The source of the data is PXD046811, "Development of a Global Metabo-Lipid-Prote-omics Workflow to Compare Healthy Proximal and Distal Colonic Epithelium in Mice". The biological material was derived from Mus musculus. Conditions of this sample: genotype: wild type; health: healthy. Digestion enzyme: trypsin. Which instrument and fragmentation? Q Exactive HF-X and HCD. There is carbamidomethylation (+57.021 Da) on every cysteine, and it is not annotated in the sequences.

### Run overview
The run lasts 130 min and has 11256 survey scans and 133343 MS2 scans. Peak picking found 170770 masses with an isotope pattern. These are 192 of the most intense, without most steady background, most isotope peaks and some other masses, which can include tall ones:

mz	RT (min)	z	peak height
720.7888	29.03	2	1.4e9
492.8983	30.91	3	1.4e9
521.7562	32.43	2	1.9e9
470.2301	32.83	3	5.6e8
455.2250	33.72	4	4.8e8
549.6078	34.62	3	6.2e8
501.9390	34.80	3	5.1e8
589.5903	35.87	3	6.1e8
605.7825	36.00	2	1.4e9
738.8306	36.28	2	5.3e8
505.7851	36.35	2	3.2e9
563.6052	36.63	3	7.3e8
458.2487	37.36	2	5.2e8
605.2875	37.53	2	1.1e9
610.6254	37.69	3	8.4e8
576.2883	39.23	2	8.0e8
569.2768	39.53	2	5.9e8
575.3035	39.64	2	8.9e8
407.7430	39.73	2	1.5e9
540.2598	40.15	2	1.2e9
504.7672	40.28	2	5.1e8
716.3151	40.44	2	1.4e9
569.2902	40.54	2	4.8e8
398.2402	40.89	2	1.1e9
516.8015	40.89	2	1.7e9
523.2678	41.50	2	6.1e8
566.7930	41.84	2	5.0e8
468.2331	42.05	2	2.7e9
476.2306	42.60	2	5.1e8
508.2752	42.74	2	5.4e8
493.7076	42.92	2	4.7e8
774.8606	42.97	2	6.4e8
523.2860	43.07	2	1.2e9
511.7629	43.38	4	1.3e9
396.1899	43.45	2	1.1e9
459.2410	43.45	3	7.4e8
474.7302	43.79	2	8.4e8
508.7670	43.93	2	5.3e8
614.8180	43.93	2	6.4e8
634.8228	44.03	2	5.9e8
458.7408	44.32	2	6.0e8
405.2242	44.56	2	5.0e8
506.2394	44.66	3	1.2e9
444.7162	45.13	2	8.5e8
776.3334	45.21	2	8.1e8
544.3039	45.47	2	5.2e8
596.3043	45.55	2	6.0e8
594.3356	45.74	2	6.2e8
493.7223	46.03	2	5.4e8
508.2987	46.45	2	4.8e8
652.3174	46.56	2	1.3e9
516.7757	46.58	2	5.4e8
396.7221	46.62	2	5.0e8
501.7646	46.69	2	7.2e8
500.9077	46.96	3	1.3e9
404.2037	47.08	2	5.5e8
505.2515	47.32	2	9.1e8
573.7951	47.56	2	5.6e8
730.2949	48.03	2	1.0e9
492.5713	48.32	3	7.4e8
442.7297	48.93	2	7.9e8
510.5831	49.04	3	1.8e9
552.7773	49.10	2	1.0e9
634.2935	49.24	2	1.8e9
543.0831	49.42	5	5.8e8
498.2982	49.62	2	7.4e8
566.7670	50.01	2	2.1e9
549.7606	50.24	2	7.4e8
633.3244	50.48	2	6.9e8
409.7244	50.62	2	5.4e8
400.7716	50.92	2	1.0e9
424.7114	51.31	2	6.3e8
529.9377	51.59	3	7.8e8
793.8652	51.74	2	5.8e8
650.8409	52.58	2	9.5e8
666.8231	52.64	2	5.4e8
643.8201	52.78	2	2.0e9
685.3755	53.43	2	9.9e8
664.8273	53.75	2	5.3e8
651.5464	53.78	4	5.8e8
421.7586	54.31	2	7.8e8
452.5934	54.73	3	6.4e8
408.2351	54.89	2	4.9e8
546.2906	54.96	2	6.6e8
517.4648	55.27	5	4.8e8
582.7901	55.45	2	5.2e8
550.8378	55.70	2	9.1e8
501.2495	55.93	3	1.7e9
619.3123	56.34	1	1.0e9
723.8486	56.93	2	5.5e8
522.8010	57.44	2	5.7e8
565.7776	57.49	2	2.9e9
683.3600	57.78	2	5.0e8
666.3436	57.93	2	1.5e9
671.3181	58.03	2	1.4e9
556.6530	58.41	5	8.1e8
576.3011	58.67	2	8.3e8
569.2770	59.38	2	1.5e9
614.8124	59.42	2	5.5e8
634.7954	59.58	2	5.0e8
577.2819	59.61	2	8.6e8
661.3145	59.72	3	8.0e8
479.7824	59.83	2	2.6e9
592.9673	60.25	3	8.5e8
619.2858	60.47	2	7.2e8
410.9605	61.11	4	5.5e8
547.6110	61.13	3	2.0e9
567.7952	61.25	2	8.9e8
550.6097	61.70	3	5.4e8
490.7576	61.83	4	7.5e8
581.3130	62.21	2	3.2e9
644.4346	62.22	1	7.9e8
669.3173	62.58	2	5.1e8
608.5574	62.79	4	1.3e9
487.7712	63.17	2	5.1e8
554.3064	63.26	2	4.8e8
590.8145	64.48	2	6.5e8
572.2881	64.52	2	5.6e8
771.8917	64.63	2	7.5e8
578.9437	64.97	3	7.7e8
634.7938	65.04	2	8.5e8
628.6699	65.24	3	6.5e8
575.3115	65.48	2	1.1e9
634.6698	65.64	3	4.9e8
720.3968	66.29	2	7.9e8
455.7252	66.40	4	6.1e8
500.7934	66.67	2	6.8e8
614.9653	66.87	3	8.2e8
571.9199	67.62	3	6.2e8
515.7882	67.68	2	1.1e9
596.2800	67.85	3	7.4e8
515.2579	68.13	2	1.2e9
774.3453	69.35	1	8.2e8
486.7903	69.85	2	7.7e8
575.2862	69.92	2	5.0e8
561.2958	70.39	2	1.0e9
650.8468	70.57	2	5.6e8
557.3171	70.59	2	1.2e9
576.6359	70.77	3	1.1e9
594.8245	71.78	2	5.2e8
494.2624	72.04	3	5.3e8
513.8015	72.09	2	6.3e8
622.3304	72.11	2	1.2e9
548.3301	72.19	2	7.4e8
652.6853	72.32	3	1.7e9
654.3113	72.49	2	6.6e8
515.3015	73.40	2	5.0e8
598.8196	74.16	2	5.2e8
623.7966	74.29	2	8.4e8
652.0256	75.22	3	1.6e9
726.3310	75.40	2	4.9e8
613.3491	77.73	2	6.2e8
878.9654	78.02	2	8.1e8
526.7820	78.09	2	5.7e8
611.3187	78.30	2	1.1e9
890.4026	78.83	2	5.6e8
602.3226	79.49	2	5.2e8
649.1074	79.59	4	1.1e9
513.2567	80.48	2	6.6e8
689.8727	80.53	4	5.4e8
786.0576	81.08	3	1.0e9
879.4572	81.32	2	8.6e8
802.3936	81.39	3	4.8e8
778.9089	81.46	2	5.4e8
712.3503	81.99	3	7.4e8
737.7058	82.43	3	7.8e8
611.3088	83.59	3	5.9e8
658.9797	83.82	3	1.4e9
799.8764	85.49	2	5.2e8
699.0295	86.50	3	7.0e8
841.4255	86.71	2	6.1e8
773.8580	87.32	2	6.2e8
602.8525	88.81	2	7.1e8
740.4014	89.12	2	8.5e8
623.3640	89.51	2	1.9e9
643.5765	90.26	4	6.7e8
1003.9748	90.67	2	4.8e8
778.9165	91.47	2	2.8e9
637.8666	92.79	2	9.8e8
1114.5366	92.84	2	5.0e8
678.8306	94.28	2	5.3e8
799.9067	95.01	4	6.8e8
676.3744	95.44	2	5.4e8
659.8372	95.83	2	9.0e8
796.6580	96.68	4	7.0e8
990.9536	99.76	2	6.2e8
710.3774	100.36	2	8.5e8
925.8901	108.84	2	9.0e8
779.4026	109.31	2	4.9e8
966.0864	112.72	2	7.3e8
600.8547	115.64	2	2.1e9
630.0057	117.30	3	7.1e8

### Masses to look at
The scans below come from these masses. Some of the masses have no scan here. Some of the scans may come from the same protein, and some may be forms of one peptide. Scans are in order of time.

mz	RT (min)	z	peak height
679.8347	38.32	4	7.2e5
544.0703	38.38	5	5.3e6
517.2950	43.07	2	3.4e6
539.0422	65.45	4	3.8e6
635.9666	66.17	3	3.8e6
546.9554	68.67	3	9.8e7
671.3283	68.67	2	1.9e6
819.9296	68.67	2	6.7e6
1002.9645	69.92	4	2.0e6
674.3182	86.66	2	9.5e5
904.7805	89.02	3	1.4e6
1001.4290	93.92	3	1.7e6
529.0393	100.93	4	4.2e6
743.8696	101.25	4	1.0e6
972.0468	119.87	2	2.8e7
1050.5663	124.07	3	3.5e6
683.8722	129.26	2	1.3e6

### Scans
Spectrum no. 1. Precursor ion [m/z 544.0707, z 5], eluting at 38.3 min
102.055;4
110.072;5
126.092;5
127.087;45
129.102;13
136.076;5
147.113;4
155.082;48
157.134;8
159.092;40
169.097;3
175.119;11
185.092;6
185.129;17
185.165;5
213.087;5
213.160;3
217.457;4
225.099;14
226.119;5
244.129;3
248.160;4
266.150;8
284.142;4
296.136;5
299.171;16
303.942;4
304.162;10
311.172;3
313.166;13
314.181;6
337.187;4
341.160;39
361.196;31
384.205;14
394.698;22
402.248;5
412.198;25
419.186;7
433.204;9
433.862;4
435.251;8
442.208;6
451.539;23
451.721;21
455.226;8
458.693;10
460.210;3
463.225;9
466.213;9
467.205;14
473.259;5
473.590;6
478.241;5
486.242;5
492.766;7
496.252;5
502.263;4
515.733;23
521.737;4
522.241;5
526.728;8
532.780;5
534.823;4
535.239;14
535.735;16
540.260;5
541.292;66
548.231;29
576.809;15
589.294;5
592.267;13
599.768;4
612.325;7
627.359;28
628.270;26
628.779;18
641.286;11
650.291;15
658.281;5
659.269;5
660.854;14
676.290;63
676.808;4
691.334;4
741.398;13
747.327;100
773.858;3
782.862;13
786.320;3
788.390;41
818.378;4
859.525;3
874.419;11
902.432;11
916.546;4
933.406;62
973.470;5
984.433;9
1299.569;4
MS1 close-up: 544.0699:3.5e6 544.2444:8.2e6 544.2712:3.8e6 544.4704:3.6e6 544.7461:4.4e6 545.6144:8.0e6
Proposed peptide: SHASLPSDHHETPPAAPDKNPQNIR
Chance of being right: 99%
Next best: n/a
From: Neural cell adhesion molecule L1-like protein (Chl1, P70232)
Marked peaks:
541.292: y9 2+
361.196: y9 3+
627.359: y5
576.809: y10 2+
650.291: b12 2+
660.854: y12 2+
535.239: b10 2+
225.099: b2
782.862: b15 2+
741.398: y6
175.119: y1
641.286: b12-H2O 2+
466.213: b13 3+
455.226: internal PDKN
435.251: y7 2+
266.150: internal PPA
492.766: y8 2+
612.325: y11 2+
314.181: y5 2+
473.590: y13 3+ isotope
478.241: b5-H2O
296.136: b3
522.241: b15 3+
532.780: y9-NH3 2+
496.252: b5
473.259: y13 3+
110.072: imm(H)
402.248: y3
102.055: imm(E)
818.378: b16 2+
337.187: internal PPAA
1299.569: b12
433.862: b12 3+
599.768: b11 2+
773.858: b15-H2O 2+
Likely also present: GPWAQDEER, charge 2, m/z 544.24; its peaks: b2 155.082, y2 304.162, b3 341.160, b4 412.198, y3 433.204, b5 540.260, y4 548.231, y5 676.290, y6 747.327, y7 933.406

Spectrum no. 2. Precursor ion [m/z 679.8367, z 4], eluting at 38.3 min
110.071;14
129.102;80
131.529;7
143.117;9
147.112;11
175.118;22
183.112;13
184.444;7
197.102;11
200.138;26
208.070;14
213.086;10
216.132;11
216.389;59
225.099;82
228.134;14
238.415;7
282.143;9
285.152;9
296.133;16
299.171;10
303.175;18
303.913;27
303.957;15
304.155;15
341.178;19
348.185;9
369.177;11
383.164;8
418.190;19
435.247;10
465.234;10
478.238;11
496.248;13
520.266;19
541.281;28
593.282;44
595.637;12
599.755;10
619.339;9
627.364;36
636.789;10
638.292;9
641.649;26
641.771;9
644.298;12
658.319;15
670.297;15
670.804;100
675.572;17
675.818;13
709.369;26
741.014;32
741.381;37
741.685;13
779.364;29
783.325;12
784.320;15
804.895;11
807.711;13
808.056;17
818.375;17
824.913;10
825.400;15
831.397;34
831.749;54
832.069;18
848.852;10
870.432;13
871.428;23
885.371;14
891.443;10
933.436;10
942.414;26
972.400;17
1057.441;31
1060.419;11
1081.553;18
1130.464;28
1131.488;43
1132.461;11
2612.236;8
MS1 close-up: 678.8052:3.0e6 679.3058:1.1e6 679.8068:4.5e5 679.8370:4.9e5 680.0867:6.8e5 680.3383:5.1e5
The same neutral mass as scan 1, at another charge and at about the same time. Shared peaks include that scan's b5, b11 2+, b16 2+, y1, y5, y6, y7 2+ and y9 2+.
Proposed peptide: SHASLPSDHHETPPAAPDKNPQNIR
Chance of being right: 90%
Next best: n/a
From: Neural cell adhesion molecule L1-like protein (Chl1, P70232)
Marked peaks:
225.099: b2
741.381: y6
627.364: y5
831.397: y23 3+
741.014: y20 3+
541.281: y9 2+
709.369: y13 2+
175.118: y1
341.178: internal PDK
1081.553: y9
675.572: p-NH3 4+
818.375: b16 2+
296.133: b3
110.071: imm(H)
675.818: p-NH3 4+ isotope
496.248: b5
595.637: y16 3+
478.238: b5-H2O
197.102: a2
599.755: b11 2+
435.247: y7 2+
2612.236: y24-NH3
383.164: b4

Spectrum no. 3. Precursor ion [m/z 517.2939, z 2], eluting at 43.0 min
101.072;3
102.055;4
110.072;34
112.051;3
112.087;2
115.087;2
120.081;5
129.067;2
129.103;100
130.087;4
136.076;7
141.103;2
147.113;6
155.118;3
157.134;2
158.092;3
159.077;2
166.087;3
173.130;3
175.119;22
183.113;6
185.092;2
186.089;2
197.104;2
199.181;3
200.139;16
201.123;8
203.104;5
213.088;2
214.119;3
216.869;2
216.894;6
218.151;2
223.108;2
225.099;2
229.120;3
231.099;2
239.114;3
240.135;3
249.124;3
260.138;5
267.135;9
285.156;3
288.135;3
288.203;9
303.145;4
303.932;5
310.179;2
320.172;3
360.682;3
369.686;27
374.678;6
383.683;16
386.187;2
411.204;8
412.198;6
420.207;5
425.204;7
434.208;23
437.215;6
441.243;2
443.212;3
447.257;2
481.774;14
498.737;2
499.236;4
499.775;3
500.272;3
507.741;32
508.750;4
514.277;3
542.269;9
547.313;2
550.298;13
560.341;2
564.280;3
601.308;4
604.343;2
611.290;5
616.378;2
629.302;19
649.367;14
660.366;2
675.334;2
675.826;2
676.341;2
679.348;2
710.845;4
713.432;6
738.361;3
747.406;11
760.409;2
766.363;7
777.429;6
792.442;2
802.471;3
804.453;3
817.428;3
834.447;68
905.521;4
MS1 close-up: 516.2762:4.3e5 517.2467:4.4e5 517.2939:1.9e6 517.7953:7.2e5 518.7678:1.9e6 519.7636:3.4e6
Proposed peptide: AKGQVLFDR
Chance of being right: 99%
Next best: n/a
From: Band 4.1-like protein 2 (Epb41l2, O70318)
Marked peaks:
834.447: y7
175.119: y1
200.139: b2
481.774: y8 2+
649.367: y5
550.298: y4
777.429: y6
183.113: b2-NH3
437.215: y3
120.081: imm(F)
817.428: y7-NH3
240.135: b3-NH3
285.156: internal GQV
101.072: imm(Q)
158.092: y1-NH3
112.087: imm(R-NH3)

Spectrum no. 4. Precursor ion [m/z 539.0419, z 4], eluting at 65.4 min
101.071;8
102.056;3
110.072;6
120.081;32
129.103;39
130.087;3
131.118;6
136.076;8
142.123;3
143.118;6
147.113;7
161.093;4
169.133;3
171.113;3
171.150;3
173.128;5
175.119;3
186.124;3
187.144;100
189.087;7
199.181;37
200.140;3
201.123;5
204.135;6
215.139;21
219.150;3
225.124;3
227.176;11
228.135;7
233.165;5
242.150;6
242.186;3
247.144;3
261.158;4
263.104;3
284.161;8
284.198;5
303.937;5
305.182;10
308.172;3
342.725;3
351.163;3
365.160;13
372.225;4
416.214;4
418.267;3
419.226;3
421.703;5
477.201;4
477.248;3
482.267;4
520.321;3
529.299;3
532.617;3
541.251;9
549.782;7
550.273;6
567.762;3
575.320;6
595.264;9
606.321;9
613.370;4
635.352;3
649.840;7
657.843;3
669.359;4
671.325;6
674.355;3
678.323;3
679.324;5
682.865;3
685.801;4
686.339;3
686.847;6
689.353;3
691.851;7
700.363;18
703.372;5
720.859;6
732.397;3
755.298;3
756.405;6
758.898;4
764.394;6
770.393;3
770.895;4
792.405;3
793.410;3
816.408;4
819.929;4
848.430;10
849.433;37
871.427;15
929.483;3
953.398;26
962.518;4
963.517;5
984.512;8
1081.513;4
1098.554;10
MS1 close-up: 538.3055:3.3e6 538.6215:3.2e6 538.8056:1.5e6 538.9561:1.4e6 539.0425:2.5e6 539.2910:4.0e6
Proposed peptide: IQSGKVVVFIKPTCPYCR at M+1
Chance of being right: 98%
Next best: n/a
From: Glutaredoxin-1 (Glrx, Q9QUH0)
Marked peaks:
120.081: imm(F)
953.398: y7
595.264: y4
541.251: y8 2+
101.071: imm(Q)
136.076: imm(Y)
720.859: y11 2+
671.325: y10 2+
242.150: b2
819.929: y13 2+
477.201: y7 2+
770.895: y12 2+ isotope
613.370: b6
175.119: y1
770.393: y12 2+
225.124: b2-NH3
755.298: y5

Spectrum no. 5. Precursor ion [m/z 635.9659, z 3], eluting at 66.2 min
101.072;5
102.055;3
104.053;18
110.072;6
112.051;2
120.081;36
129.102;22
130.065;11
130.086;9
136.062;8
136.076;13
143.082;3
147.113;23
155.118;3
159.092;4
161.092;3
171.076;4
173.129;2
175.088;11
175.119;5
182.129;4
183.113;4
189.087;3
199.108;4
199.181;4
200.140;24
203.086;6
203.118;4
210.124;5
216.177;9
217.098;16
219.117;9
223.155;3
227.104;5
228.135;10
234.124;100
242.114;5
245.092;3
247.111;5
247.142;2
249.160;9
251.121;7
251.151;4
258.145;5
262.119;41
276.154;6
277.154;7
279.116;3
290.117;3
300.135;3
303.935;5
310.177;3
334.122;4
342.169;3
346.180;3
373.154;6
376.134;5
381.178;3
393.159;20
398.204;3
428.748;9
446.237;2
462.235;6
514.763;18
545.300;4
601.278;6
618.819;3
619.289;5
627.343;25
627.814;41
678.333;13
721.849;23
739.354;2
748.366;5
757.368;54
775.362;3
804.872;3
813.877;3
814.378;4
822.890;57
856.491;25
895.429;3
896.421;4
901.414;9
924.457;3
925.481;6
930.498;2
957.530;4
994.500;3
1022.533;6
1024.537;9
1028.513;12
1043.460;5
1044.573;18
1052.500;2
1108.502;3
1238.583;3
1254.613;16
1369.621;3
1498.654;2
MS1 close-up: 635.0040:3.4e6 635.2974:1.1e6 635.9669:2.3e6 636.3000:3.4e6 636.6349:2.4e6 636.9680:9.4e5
Proposed peptide: NFMASTPEPRPSEWEK
Chance of being right: 99%
Next best: n/a
From: Band 4.1-like protein 2 (Epb41l2, O70318)
Marked peaks:
234.124: a2
822.890: y14 2+
757.368: y13 2+
262.119: b2
627.814: y10 2+
120.081: imm(F)
721.849: y12 2+
147.113: y1
129.102: y1-H2O
393.159: b3
514.763: y8 2+
104.053: imm(M)
1254.613: y10
678.333: y11 2+
1028.513: y8
175.088: internal MA-CO
130.086: y1-NH3
251.121: internal FM-CO
203.086: internal MA
462.235: y3
276.154: y2
748.366: y13-H2O 2+
227.104: internal PE
258.145: y2-H2O
376.134: b3-NH3
171.076: internal ST-H2O
159.092: imm(W)
814.378: y14-NH3 2+
896.421: y15 2+
199.108: internal TP
102.055: imm(E)
775.362: y6
161.092: internal ST-CO
279.116: internal FM
245.092: b2-NH3
290.117: internal MAS
189.087: internal ST
813.877: y14-H2O 2+

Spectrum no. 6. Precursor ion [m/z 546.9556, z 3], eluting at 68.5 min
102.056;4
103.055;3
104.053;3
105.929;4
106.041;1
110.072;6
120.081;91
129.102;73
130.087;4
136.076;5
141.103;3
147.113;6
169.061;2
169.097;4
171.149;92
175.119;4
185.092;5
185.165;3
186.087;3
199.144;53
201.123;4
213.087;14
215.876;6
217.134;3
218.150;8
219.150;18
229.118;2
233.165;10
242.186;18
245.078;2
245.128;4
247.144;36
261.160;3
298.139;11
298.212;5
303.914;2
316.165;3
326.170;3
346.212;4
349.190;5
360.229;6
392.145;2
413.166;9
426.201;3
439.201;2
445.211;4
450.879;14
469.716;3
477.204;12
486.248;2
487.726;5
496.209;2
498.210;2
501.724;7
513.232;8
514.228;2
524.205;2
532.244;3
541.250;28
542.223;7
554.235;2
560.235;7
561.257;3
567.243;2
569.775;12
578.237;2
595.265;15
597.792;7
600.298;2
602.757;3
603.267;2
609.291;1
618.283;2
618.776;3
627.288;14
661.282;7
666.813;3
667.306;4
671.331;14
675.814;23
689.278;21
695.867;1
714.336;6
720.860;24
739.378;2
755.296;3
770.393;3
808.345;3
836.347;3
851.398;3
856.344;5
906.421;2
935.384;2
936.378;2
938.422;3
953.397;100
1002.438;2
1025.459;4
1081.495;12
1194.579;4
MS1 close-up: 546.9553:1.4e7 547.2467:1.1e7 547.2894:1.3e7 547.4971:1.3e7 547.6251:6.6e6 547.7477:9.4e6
Proposed peptide: VVVFIKPTCPYCR
Chance of being right: 99%
Next best: n/a
From: Glutaredoxin-1 (Glrx, Q9QUH0)
Marked peaks:
953.397: y7
171.149: a2
120.081: imm(F)
199.144: b2
247.144: internal VF
541.250: y8 2+
720.860: y11 2+
219.150: internal VF-CO
242.186: internal IK
595.265: y4
671.331: y10 2+
1081.495: y8
477.204: y7 2+
298.139: y4 2+
233.165: internal FI-CO
597.792: y9 2+
360.229: internal VFI
856.344: y6
136.076: imm(Y)
298.212: b3
1194.579: y9
175.119: y1
346.212: internal VVF
755.296: y5
770.393: y12 2+
532.244: y8-H2O 2+
261.160: internal FI
936.378: y7-NH3
935.384: y7-H2O
498.210: y3
578.237: y4-NH3
Likely also present: FPAEDEFPDLSSHNNHMAK, charge 4, m/z 547.25; its peaks: y1 147.113, y2 218.150, b2 245.128, b3 316.165, y3 349.190, b4 445.211, y4 486.248, b5 560.235, b6 689.278, y6 714.336, b7 836.347, y7 851.398, y8 938.422, y9 1025.459

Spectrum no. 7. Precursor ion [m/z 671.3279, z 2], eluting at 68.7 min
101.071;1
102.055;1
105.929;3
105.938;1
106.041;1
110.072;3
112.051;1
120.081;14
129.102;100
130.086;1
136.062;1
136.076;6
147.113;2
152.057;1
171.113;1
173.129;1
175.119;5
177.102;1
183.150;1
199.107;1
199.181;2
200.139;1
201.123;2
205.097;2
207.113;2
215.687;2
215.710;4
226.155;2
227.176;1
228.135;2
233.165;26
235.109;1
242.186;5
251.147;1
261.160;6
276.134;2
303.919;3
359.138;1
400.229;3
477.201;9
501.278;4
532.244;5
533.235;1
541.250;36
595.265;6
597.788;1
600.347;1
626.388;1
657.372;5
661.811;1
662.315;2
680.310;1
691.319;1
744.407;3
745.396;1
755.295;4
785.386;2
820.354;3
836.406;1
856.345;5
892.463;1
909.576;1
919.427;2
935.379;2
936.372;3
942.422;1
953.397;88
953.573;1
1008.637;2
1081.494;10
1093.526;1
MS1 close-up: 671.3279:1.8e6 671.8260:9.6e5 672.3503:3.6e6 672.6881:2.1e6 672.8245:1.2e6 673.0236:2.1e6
Relative to scan 6, this peptide measures about 297.20 Da lighter. The two peak together, so the shorter may have broken off the longer in the ion source. Shared peaks include that scan's y4, y5, y6, y7, y7 2+, y8, y8 2+ and y9 2+.
Proposed peptide: FIKPTCPYCR
Chance of being right: 99%
Next best: n/a
From: Glutaredoxin-1 (Glrx, Q9QUH0)
Marked peaks:
953.397: y7
541.250: y8 2+
233.165: a2
120.081: imm(F)
1081.494: y8
477.201: y7 2+
261.160: b2
136.076: imm(Y)
595.265: y4
175.119: y1
242.186: internal IK
856.345: y6
532.244: y8-H2O 2+
755.295: y5
936.372: y7-NH3
662.315: p-H2O 2+
226.155: internal KP
935.379: y7-H2O
199.107: internal PT
171.113: internal PT-CO
597.788: y9 2+
359.138: internal PTC

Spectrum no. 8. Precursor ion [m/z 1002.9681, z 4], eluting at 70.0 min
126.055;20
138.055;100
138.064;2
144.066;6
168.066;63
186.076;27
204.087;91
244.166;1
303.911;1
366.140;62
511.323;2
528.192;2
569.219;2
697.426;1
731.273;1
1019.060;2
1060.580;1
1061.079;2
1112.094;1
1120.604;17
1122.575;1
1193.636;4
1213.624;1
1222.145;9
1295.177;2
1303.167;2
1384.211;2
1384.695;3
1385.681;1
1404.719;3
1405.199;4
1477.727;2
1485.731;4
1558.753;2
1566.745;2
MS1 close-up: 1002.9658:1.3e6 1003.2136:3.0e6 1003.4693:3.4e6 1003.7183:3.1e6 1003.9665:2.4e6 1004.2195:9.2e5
Proposed peptide: unassigned

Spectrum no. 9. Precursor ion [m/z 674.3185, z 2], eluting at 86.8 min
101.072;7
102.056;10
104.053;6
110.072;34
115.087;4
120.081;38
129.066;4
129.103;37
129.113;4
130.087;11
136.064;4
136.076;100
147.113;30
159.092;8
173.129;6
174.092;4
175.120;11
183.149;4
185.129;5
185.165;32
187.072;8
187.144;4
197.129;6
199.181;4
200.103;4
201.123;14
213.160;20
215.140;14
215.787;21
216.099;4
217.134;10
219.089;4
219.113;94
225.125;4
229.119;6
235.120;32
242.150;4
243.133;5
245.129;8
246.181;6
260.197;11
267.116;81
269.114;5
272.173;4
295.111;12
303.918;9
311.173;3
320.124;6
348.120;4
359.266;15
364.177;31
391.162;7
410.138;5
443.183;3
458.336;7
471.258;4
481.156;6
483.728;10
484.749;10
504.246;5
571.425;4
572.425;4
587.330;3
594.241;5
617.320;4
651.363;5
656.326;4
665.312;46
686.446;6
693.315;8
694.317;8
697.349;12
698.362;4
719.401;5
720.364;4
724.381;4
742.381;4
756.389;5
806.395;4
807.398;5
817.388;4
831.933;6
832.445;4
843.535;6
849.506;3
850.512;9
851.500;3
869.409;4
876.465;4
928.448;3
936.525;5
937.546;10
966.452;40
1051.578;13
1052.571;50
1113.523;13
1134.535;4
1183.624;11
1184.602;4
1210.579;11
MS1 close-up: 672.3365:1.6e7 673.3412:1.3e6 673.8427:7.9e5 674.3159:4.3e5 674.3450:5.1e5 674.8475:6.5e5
Proposed peptide: HPFPGDFMFPR
Chance of being right: 99%
Next best: n/a
From: Neural cell adhesion molecule L1-like protein (Chl1, P70232)
Marked peaks:
665.312: p-H2O 2+
966.452: y8
120.081: imm(F)
110.072: imm(H)
235.120: b2
364.177: b3-H2O
1113.523: y9
697.349: y5
1210.579: y10
175.120: y1
483.728: y8 2+
104.053: imm(M)
320.124: internal GDF
869.409: y7
272.173: y2
129.113: imm(R)

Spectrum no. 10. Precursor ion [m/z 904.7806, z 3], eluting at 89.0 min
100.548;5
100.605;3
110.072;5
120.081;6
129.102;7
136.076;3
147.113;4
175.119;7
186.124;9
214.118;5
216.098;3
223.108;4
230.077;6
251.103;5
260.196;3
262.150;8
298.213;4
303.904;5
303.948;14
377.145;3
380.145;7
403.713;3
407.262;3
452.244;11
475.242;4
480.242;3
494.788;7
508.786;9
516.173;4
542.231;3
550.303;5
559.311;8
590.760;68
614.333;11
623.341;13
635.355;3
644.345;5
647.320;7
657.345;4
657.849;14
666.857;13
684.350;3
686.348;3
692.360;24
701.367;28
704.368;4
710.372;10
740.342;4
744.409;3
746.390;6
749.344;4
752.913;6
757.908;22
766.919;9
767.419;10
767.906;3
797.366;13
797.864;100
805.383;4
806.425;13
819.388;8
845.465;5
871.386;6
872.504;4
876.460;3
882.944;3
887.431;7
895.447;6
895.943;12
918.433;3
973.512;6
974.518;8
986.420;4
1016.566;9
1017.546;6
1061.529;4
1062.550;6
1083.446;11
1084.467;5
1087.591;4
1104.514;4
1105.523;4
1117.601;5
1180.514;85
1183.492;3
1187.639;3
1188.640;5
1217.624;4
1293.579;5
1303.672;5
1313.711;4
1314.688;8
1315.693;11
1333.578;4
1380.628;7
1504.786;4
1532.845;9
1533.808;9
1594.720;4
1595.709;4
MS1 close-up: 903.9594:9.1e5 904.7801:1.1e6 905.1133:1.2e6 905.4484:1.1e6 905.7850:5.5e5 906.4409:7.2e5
Proposed peptide: HLRLDGNPLTQSSLPPDMYECLR
Chance of being right: 99%
Next best: n/a
From: Lumican (Lum, P51885)
Marked peaks:
1180.514: y9
590.760: y9 2+
701.367: b13-H2O 2+
757.908: b14-H2O 2+
657.849: b12-H2O 2+
666.857: b12 2+
806.425: b7
623.341: b11 2+
1083.446: y8
1315.693: b12-NH3
614.333: b11-H2O 2+
452.244: b8 2+
710.372: b13 2+
767.419: b14 2+ isotope
508.786: b9 2+
1532.845: b14
766.919: b14 2+
1016.566: b9
1314.688: b12-H2O
559.311: b10 2+
1380.628: y11
175.119: y1
871.386: y6
1293.579: y10
550.303: b10-H2O 2+
1117.601: b10
110.072: imm(H)
1595.709: y13
740.342: y5
986.420: y7
635.355: b5
136.076: imm(Y)
216.098: internal QS
403.713: b7 2+
542.231: y8 2+

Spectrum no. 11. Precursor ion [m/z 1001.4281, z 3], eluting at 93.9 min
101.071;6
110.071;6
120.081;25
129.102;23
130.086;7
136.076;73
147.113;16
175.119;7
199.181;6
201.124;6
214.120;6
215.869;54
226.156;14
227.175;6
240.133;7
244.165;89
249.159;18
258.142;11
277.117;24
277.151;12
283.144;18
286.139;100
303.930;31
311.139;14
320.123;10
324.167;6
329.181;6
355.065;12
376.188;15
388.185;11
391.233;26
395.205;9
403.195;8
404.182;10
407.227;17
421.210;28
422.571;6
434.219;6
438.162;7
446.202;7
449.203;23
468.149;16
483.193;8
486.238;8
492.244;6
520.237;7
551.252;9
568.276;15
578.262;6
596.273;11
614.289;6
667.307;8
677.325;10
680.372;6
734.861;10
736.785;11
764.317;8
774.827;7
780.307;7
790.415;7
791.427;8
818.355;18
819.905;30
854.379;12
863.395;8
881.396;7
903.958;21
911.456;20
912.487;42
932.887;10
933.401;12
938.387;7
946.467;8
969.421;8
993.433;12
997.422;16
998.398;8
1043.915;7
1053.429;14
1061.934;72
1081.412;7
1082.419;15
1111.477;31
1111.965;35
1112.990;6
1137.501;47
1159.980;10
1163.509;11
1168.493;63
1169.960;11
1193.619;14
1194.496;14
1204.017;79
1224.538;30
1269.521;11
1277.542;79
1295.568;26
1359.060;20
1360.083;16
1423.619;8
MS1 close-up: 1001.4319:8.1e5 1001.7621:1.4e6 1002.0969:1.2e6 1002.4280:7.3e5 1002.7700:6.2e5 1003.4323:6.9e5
Proposed peptide: GDLYFANVEENDSRNDYCCFAAFPK
Chance of being right: 99%
Next best: n/a
From: Neural cell adhesion molecule L1-like protein (Chl1, P70232)
Marked peaks:
286.139: b3
244.165: y2
1204.017: y20 2+
1277.542: y21 2+
136.076: imm(Y)
1061.934: y17 2+
1168.493: y19 2+
1111.477: y18 2+
421.210: a4
391.233: y3
120.081: imm(F)
449.203: b4
129.102: y1-H2O
1359.060: y22 2+
818.355: y13 2+
283.144: internal YF-CO
147.113: y1
997.422: y16 2+
568.276: a5
311.139: internal YF
1053.429: y17-NH3 2+
226.156: y2-H2O
854.379: b15-NH3 2+
1163.509: y9
596.273: b5
258.142: a3
1159.980: y19-NH3 2+
932.887: y15 2+
764.317: b7-NH3
863.395: b8-NH3
667.307: b6
774.827: y12 2+
130.086: y1-NH3
680.372: y6
214.120: internal NV
578.262: b5-H2O

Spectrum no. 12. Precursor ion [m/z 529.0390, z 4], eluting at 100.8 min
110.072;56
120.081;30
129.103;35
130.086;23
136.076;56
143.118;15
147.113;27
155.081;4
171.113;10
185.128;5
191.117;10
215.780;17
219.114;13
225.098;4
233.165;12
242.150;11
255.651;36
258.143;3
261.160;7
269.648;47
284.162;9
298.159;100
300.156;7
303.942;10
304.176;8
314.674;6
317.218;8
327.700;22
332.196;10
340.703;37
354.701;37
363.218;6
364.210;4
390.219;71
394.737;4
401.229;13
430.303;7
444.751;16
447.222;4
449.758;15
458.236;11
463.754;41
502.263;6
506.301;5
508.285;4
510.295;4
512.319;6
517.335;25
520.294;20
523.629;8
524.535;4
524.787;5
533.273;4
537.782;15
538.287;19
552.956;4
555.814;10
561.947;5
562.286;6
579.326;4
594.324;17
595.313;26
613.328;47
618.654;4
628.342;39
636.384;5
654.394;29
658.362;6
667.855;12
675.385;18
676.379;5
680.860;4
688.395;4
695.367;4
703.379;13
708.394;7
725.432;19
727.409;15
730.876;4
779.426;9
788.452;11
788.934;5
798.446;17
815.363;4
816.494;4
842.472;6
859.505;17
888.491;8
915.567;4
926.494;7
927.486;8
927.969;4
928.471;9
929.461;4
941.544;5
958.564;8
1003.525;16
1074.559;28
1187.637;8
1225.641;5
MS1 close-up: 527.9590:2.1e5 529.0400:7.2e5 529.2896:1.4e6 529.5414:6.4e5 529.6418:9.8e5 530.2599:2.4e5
Proposed peptide: RFPHGIAFLADYAHSLGLK
Chance of being right: 99%
Next best: n/a
From: Alpha-N-acetylgalactosaminidase (Naga, Q9QWR8)
Marked peaks:
298.159: b5 2+
390.219: b7 2+
136.076: imm(Y)
110.072: imm(H)
269.648: b4 2+
613.328: b11 2+
463.754: b8 2+
354.701: b6 2+
129.103: y1-H2O
120.081: imm(F)
654.394: y6
1074.559: y10
147.113: y1
595.313: b5
517.335: y5
130.086: y1-NH3
327.700: y6 2+
520.294: b9 2+
725.432: y7
538.287: b4
594.324: y11 2+
444.751: y8 2+
1003.525: y9
537.782: y10 2+
143.118: internal GI-CO
401.229: b3
703.379: y13 2+
219.114: internal AF
233.165: internal FL-CO
667.855: y12 2+
242.150: internal GIA
555.814: b10 2+
191.117: internal AF-CO
171.113: internal GI
332.196: internal IAF
779.426: b7
304.176: b2
888.491: y8
1187.637: y11
317.218: y3
430.303: y4
926.494: b8
300.156: internal LAD
708.394: b6
261.160: internal FL
502.263: y9 2+
363.218: y7 2+
562.286: b15 3+ isotope
1225.641: b11
636.384: y6-H2O
524.787: p-NH3 4+
561.947: b15 3+
185.128: internal IA
510.295: a4
447.222: internal FLAD
618.654: b17 3+
225.098: internal HS
524.535: p-H2O 4+
258.143: internal SLG

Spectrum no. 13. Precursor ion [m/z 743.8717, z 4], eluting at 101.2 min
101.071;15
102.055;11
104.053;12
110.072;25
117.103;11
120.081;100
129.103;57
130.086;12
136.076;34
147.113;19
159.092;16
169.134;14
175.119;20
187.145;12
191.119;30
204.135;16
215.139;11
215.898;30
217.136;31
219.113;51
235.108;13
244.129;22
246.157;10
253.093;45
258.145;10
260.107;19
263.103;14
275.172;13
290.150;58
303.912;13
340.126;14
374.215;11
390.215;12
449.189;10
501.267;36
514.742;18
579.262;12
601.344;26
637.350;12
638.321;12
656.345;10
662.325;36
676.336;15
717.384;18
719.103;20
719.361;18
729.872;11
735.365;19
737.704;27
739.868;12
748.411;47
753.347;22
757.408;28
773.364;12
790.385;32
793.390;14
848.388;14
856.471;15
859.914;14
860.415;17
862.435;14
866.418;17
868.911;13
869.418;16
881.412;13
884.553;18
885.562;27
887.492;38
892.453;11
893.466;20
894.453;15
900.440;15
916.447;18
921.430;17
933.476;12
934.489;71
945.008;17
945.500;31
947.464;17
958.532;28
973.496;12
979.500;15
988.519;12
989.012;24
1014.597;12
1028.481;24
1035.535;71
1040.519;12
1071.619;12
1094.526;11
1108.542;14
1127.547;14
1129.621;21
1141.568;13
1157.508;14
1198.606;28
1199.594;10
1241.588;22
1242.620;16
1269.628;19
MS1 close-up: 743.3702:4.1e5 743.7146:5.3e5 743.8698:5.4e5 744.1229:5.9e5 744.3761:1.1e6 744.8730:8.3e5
Proposed peptide: VCEHLNLLEKDYFGLLFQDHPEQK
Chance of being right: 99%
Next best: n/a
From: Band 4.1-like protein 2 (Epb41l2, O70318)
Marked peaks:
120.081: imm(F)
129.103: y1-H2O
501.267: y4
136.076: imm(Y)
110.072: imm(H)
1028.481: y8
719.103: y23 4+
260.107: b2
147.113: y1
514.742: y8 2+
916.447: b15 2+
860.415: y14-NH3 2+
866.418: b7
869.418: y14 2+ isotope
979.500: b8
101.071: imm(Q)
676.336: b11 2+
1108.542: b9
859.914: b14 2+
881.412: y7
1141.568: y9
868.911: y14 2+
275.172: y2
638.321: y5
130.086: y1-NH3
729.872: y12 2+
102.055: imm(E)
656.345: y11 2+
258.145: y2-NH3
Likely also present: AFAYTWFNLQAR, charge 2, m/z 744.38; its peaks: y1 175.119, b2 219.113, y2 246.157, b3 290.150, y3 374.215, y5 601.344, y6 748.411, y7 934.489, y8 1035.535, y9 1198.606

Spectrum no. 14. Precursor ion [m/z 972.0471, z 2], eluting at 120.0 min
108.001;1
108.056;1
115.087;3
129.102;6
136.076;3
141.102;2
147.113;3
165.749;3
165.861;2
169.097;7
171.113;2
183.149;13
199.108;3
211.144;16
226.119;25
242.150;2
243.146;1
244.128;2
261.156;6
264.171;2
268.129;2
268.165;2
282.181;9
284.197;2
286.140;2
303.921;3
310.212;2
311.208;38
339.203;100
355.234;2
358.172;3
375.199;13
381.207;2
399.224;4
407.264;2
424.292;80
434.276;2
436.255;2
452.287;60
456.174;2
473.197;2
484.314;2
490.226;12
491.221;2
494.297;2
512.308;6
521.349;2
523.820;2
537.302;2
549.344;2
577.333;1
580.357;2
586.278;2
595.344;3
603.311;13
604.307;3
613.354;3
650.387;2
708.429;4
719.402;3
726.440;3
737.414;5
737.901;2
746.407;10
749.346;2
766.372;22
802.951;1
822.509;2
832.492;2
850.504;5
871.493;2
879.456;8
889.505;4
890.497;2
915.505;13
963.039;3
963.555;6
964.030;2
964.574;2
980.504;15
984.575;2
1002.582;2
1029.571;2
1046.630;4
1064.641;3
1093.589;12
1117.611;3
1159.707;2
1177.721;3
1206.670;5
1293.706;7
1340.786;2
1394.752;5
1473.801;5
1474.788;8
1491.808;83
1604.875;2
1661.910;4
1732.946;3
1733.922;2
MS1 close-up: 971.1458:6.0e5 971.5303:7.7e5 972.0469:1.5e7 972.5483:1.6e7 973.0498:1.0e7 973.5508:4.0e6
Proposed peptide: LPAGLPTSLLTLYLDNNK
Chance of being right: 99%
Next best: n/a
From: Lumican (Lum, P51885)
Marked peaks:
339.203: b4
1491.808: y13
424.292: a5
452.287: b5
311.208: a4
226.119: internal PAG
766.372: y6
211.144: b2
980.504: y8
603.311: y5
183.149: a2
375.199: y3
915.505: y17 2+
490.226: y4
1093.589: y9
746.407: y13 2+
282.181: b3
879.456: y7
1474.788: y13-NH3
169.097: internal PA
1293.706: y11
261.156: y2
129.102: y1-H2O
512.308: internal PTSLL
737.414: b8
850.504: b9
1206.670: y10
1473.801: y13-H2O
1394.752: y12
1661.910: y15
1046.630: b11-H2O
399.224: internal LPTS
963.039: p-H2O 2+
136.076: imm(Y)
1064.641: b11
147.113: y1
719.402: b8-H2O
1177.721: b12
358.172: y3-NH3
613.354: internal PTSLLT
1732.946: y16
199.108: internal PT
268.165: internal GLP
242.150: internal AGL
749.346: y6-NH3
650.387: b7
141.102: internal PA-CO
549.344: b6
264.171: b3-H2O
822.509: a9
1340.786: b13
171.113: internal GL
586.278: y5-NH3
473.197: y4-NH3
434.276: b5-H2O
268.129: internal PTS-H2O
244.128: y2-NH3
436.255: internal PAGLP
286.140: internal PTS
537.302: internal PAGLPT
832.492: b9-H2O
1159.707: b12-H2O
802.951: y14 2+
243.146: y2-H2O

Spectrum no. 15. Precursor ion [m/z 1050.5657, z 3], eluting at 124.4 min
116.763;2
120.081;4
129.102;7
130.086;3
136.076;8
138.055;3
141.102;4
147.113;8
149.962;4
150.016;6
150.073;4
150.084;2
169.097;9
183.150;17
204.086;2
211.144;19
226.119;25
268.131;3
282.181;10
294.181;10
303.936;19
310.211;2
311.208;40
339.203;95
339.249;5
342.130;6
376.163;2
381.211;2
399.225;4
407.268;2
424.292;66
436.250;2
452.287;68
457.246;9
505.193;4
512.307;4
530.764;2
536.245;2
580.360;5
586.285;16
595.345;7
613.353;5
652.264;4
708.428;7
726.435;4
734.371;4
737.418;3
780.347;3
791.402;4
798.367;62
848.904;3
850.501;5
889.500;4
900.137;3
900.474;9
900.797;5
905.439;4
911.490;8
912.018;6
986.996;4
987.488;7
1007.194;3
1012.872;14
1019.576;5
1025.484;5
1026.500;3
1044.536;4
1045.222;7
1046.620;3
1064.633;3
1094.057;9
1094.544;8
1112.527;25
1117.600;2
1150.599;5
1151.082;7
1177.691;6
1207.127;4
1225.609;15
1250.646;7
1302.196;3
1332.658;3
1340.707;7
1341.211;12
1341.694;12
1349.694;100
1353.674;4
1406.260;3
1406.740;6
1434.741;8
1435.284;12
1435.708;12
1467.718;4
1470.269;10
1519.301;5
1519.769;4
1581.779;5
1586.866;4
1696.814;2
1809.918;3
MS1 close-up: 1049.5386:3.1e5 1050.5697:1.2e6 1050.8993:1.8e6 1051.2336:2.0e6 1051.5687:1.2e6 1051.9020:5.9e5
Compared with scan 14, the neutral mass is about 1206.60 Da heavier. Shared peaks include scan 14's b2, b3, b4, b5, b8, b9, b11 and y1. Shifted by that mass, divided by the ion's charge: scan 14's y3 to 1581.779 (y13 here), y4 to 1696.814 (y14 here), y5 to 1809.918 (y15 here), y13 2+ to 1349.694 (y23 2+ here), y14 2+ to 1406.260 (y24 2+ here).
Proposed peptide: LPAGLPTSLLTLYLDNNKISNIPDEYFK
Chance of being right: 99%
Next best: n/a
From: Lumican (Lum, P51885)
Marked peaks:
1349.694: y23 2+
339.203: b4
452.287: b5
424.292: a5
798.367: y6
311.208: a4
226.119: internal PAG
1112.527: y9
211.144: b2
183.150: a2
586.285: y4
1225.609: y10
1012.872: y27 3+
1341.211: y23-NH3 2+
282.181: b3
1470.269: y26 2+
294.181: y2
1094.057: y18 2+
169.097: internal PA
457.246: y3
1434.741: y25 2+
136.076: imm(Y)
147.113: y1
129.102: y1-H2O
1250.646: y21 2+
987.488: y16 2+ isotope
1340.707: y23-H2O 2+
342.130: internal PDE
1019.576: b19 2+
1025.484: y8
613.353: internal PTSLLT
850.501: b9
1150.599: y19 2+
1581.779: y13
512.307: internal PTSLL
141.102: internal PA-CO
791.402: y13 2+
734.371: y12 2+
505.193: internal PDEY
986.996: y16 2+
652.264: internal PDEYF
120.081: imm(F)
399.225: internal LPTS
1207.127: y20 2+
905.439: y15 2+
848.904: y14 2+
1046.620: b11-H2O
780.347: y6-H2O
130.086: y1-NH3
1064.633: b11
1406.260: y24 2+
1809.918: y15
737.418: b8
1696.814: y14

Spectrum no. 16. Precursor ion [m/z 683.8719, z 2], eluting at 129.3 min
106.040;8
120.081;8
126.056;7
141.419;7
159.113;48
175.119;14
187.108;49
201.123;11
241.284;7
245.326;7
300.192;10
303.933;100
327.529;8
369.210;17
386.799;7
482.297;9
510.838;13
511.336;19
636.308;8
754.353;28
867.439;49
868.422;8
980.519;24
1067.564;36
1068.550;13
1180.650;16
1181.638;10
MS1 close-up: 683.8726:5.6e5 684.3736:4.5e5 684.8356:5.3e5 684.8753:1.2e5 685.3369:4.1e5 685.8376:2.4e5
Proposed peptide: SVLSILDW[+31.9898]FVR
Chance of being right: 85%
Next best: n/a
From: Alpha-N-acetylgalactosaminidase (Naga, Q9QWR8)
Marked peaks:
867.439: y6
187.108: b2
159.113: a2
1067.564: y8
754.353: y5
980.519: y7
369.210: b4-H2O
1180.650: y9
175.119: y1
201.123: internal LS
300.192: b3
482.297: b5-H2O
120.081: imm(F)

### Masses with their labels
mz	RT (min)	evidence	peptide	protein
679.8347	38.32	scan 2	SHASLPSDHHETPPAAPDKNPQNIR	Chl1
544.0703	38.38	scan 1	SHASLPSDHHETPPAAPDKNPQNIR	Chl1
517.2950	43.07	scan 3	AKGQVLFDR	Epb41l2
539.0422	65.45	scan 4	IQSGKVVVFIKPTCPYCR at M+1	Glrx
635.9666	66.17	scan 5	NFMASTPEPRPSEWEK	Epb41l2
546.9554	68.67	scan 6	VVVFIKPTCPYCR	Glrx
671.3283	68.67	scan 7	FIKPTCPYCR	Glrx
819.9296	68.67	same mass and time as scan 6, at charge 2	VVVFIKPTCPYCR	Glrx
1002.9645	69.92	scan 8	unassigned	-
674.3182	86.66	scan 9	HPFPGDFMFPR	Chl1
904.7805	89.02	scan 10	HLRLDGNPLTQSSLPPDMYECLR	Lum
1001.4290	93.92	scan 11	GDLYFANVEENDSRNDYCCFAAFPK	Chl1
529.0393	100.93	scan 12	RFPHGIAFLADYAHSLGLK	Naga
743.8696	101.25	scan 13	VCEHLNLLEKDYFGLLFQDHPEQK	Epb41l2
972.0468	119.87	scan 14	LPAGLPTSLLTLYLDNNK	Lum
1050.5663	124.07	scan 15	LPAGLPTSLLTLYLDNNKISNIPDEYFK	Lum
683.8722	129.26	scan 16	SVLSILDW[+31.9898]FVR	Naga

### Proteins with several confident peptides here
- Scans 1, 2, 9 and 11: 3 peptides of Neural cell adhesion molecule L1-like protein (Chl1, P70232). These scans cover residues 186-210, 374-384 and 695-719 of its 1209 residues.
- Scans 3, 5 and 13: 3 peptides of Band 4.1-like protein 2 (Epb41l2, O70318). These scans cover residues 231-263 and 637-652 of its 988 residues.
- Scans 4, 6 and 7: 3 peptides of Glutaredoxin-1 (Glrx, Q9QUH0). These scans cover residues 10-27 of its 107 residues.
- Scans 10, 14 and 15: 3 peptides of Lumican (Lum, P51885). These scans cover residues 199-226 and 308-330 of its 338 residues.
- Scans 12 and 16: 2 peptides of Alpha-N-acetylgalactosaminidase (Naga, Q9QWR8). These scans cover residues 97-115 and 224-234 of its 415 residues.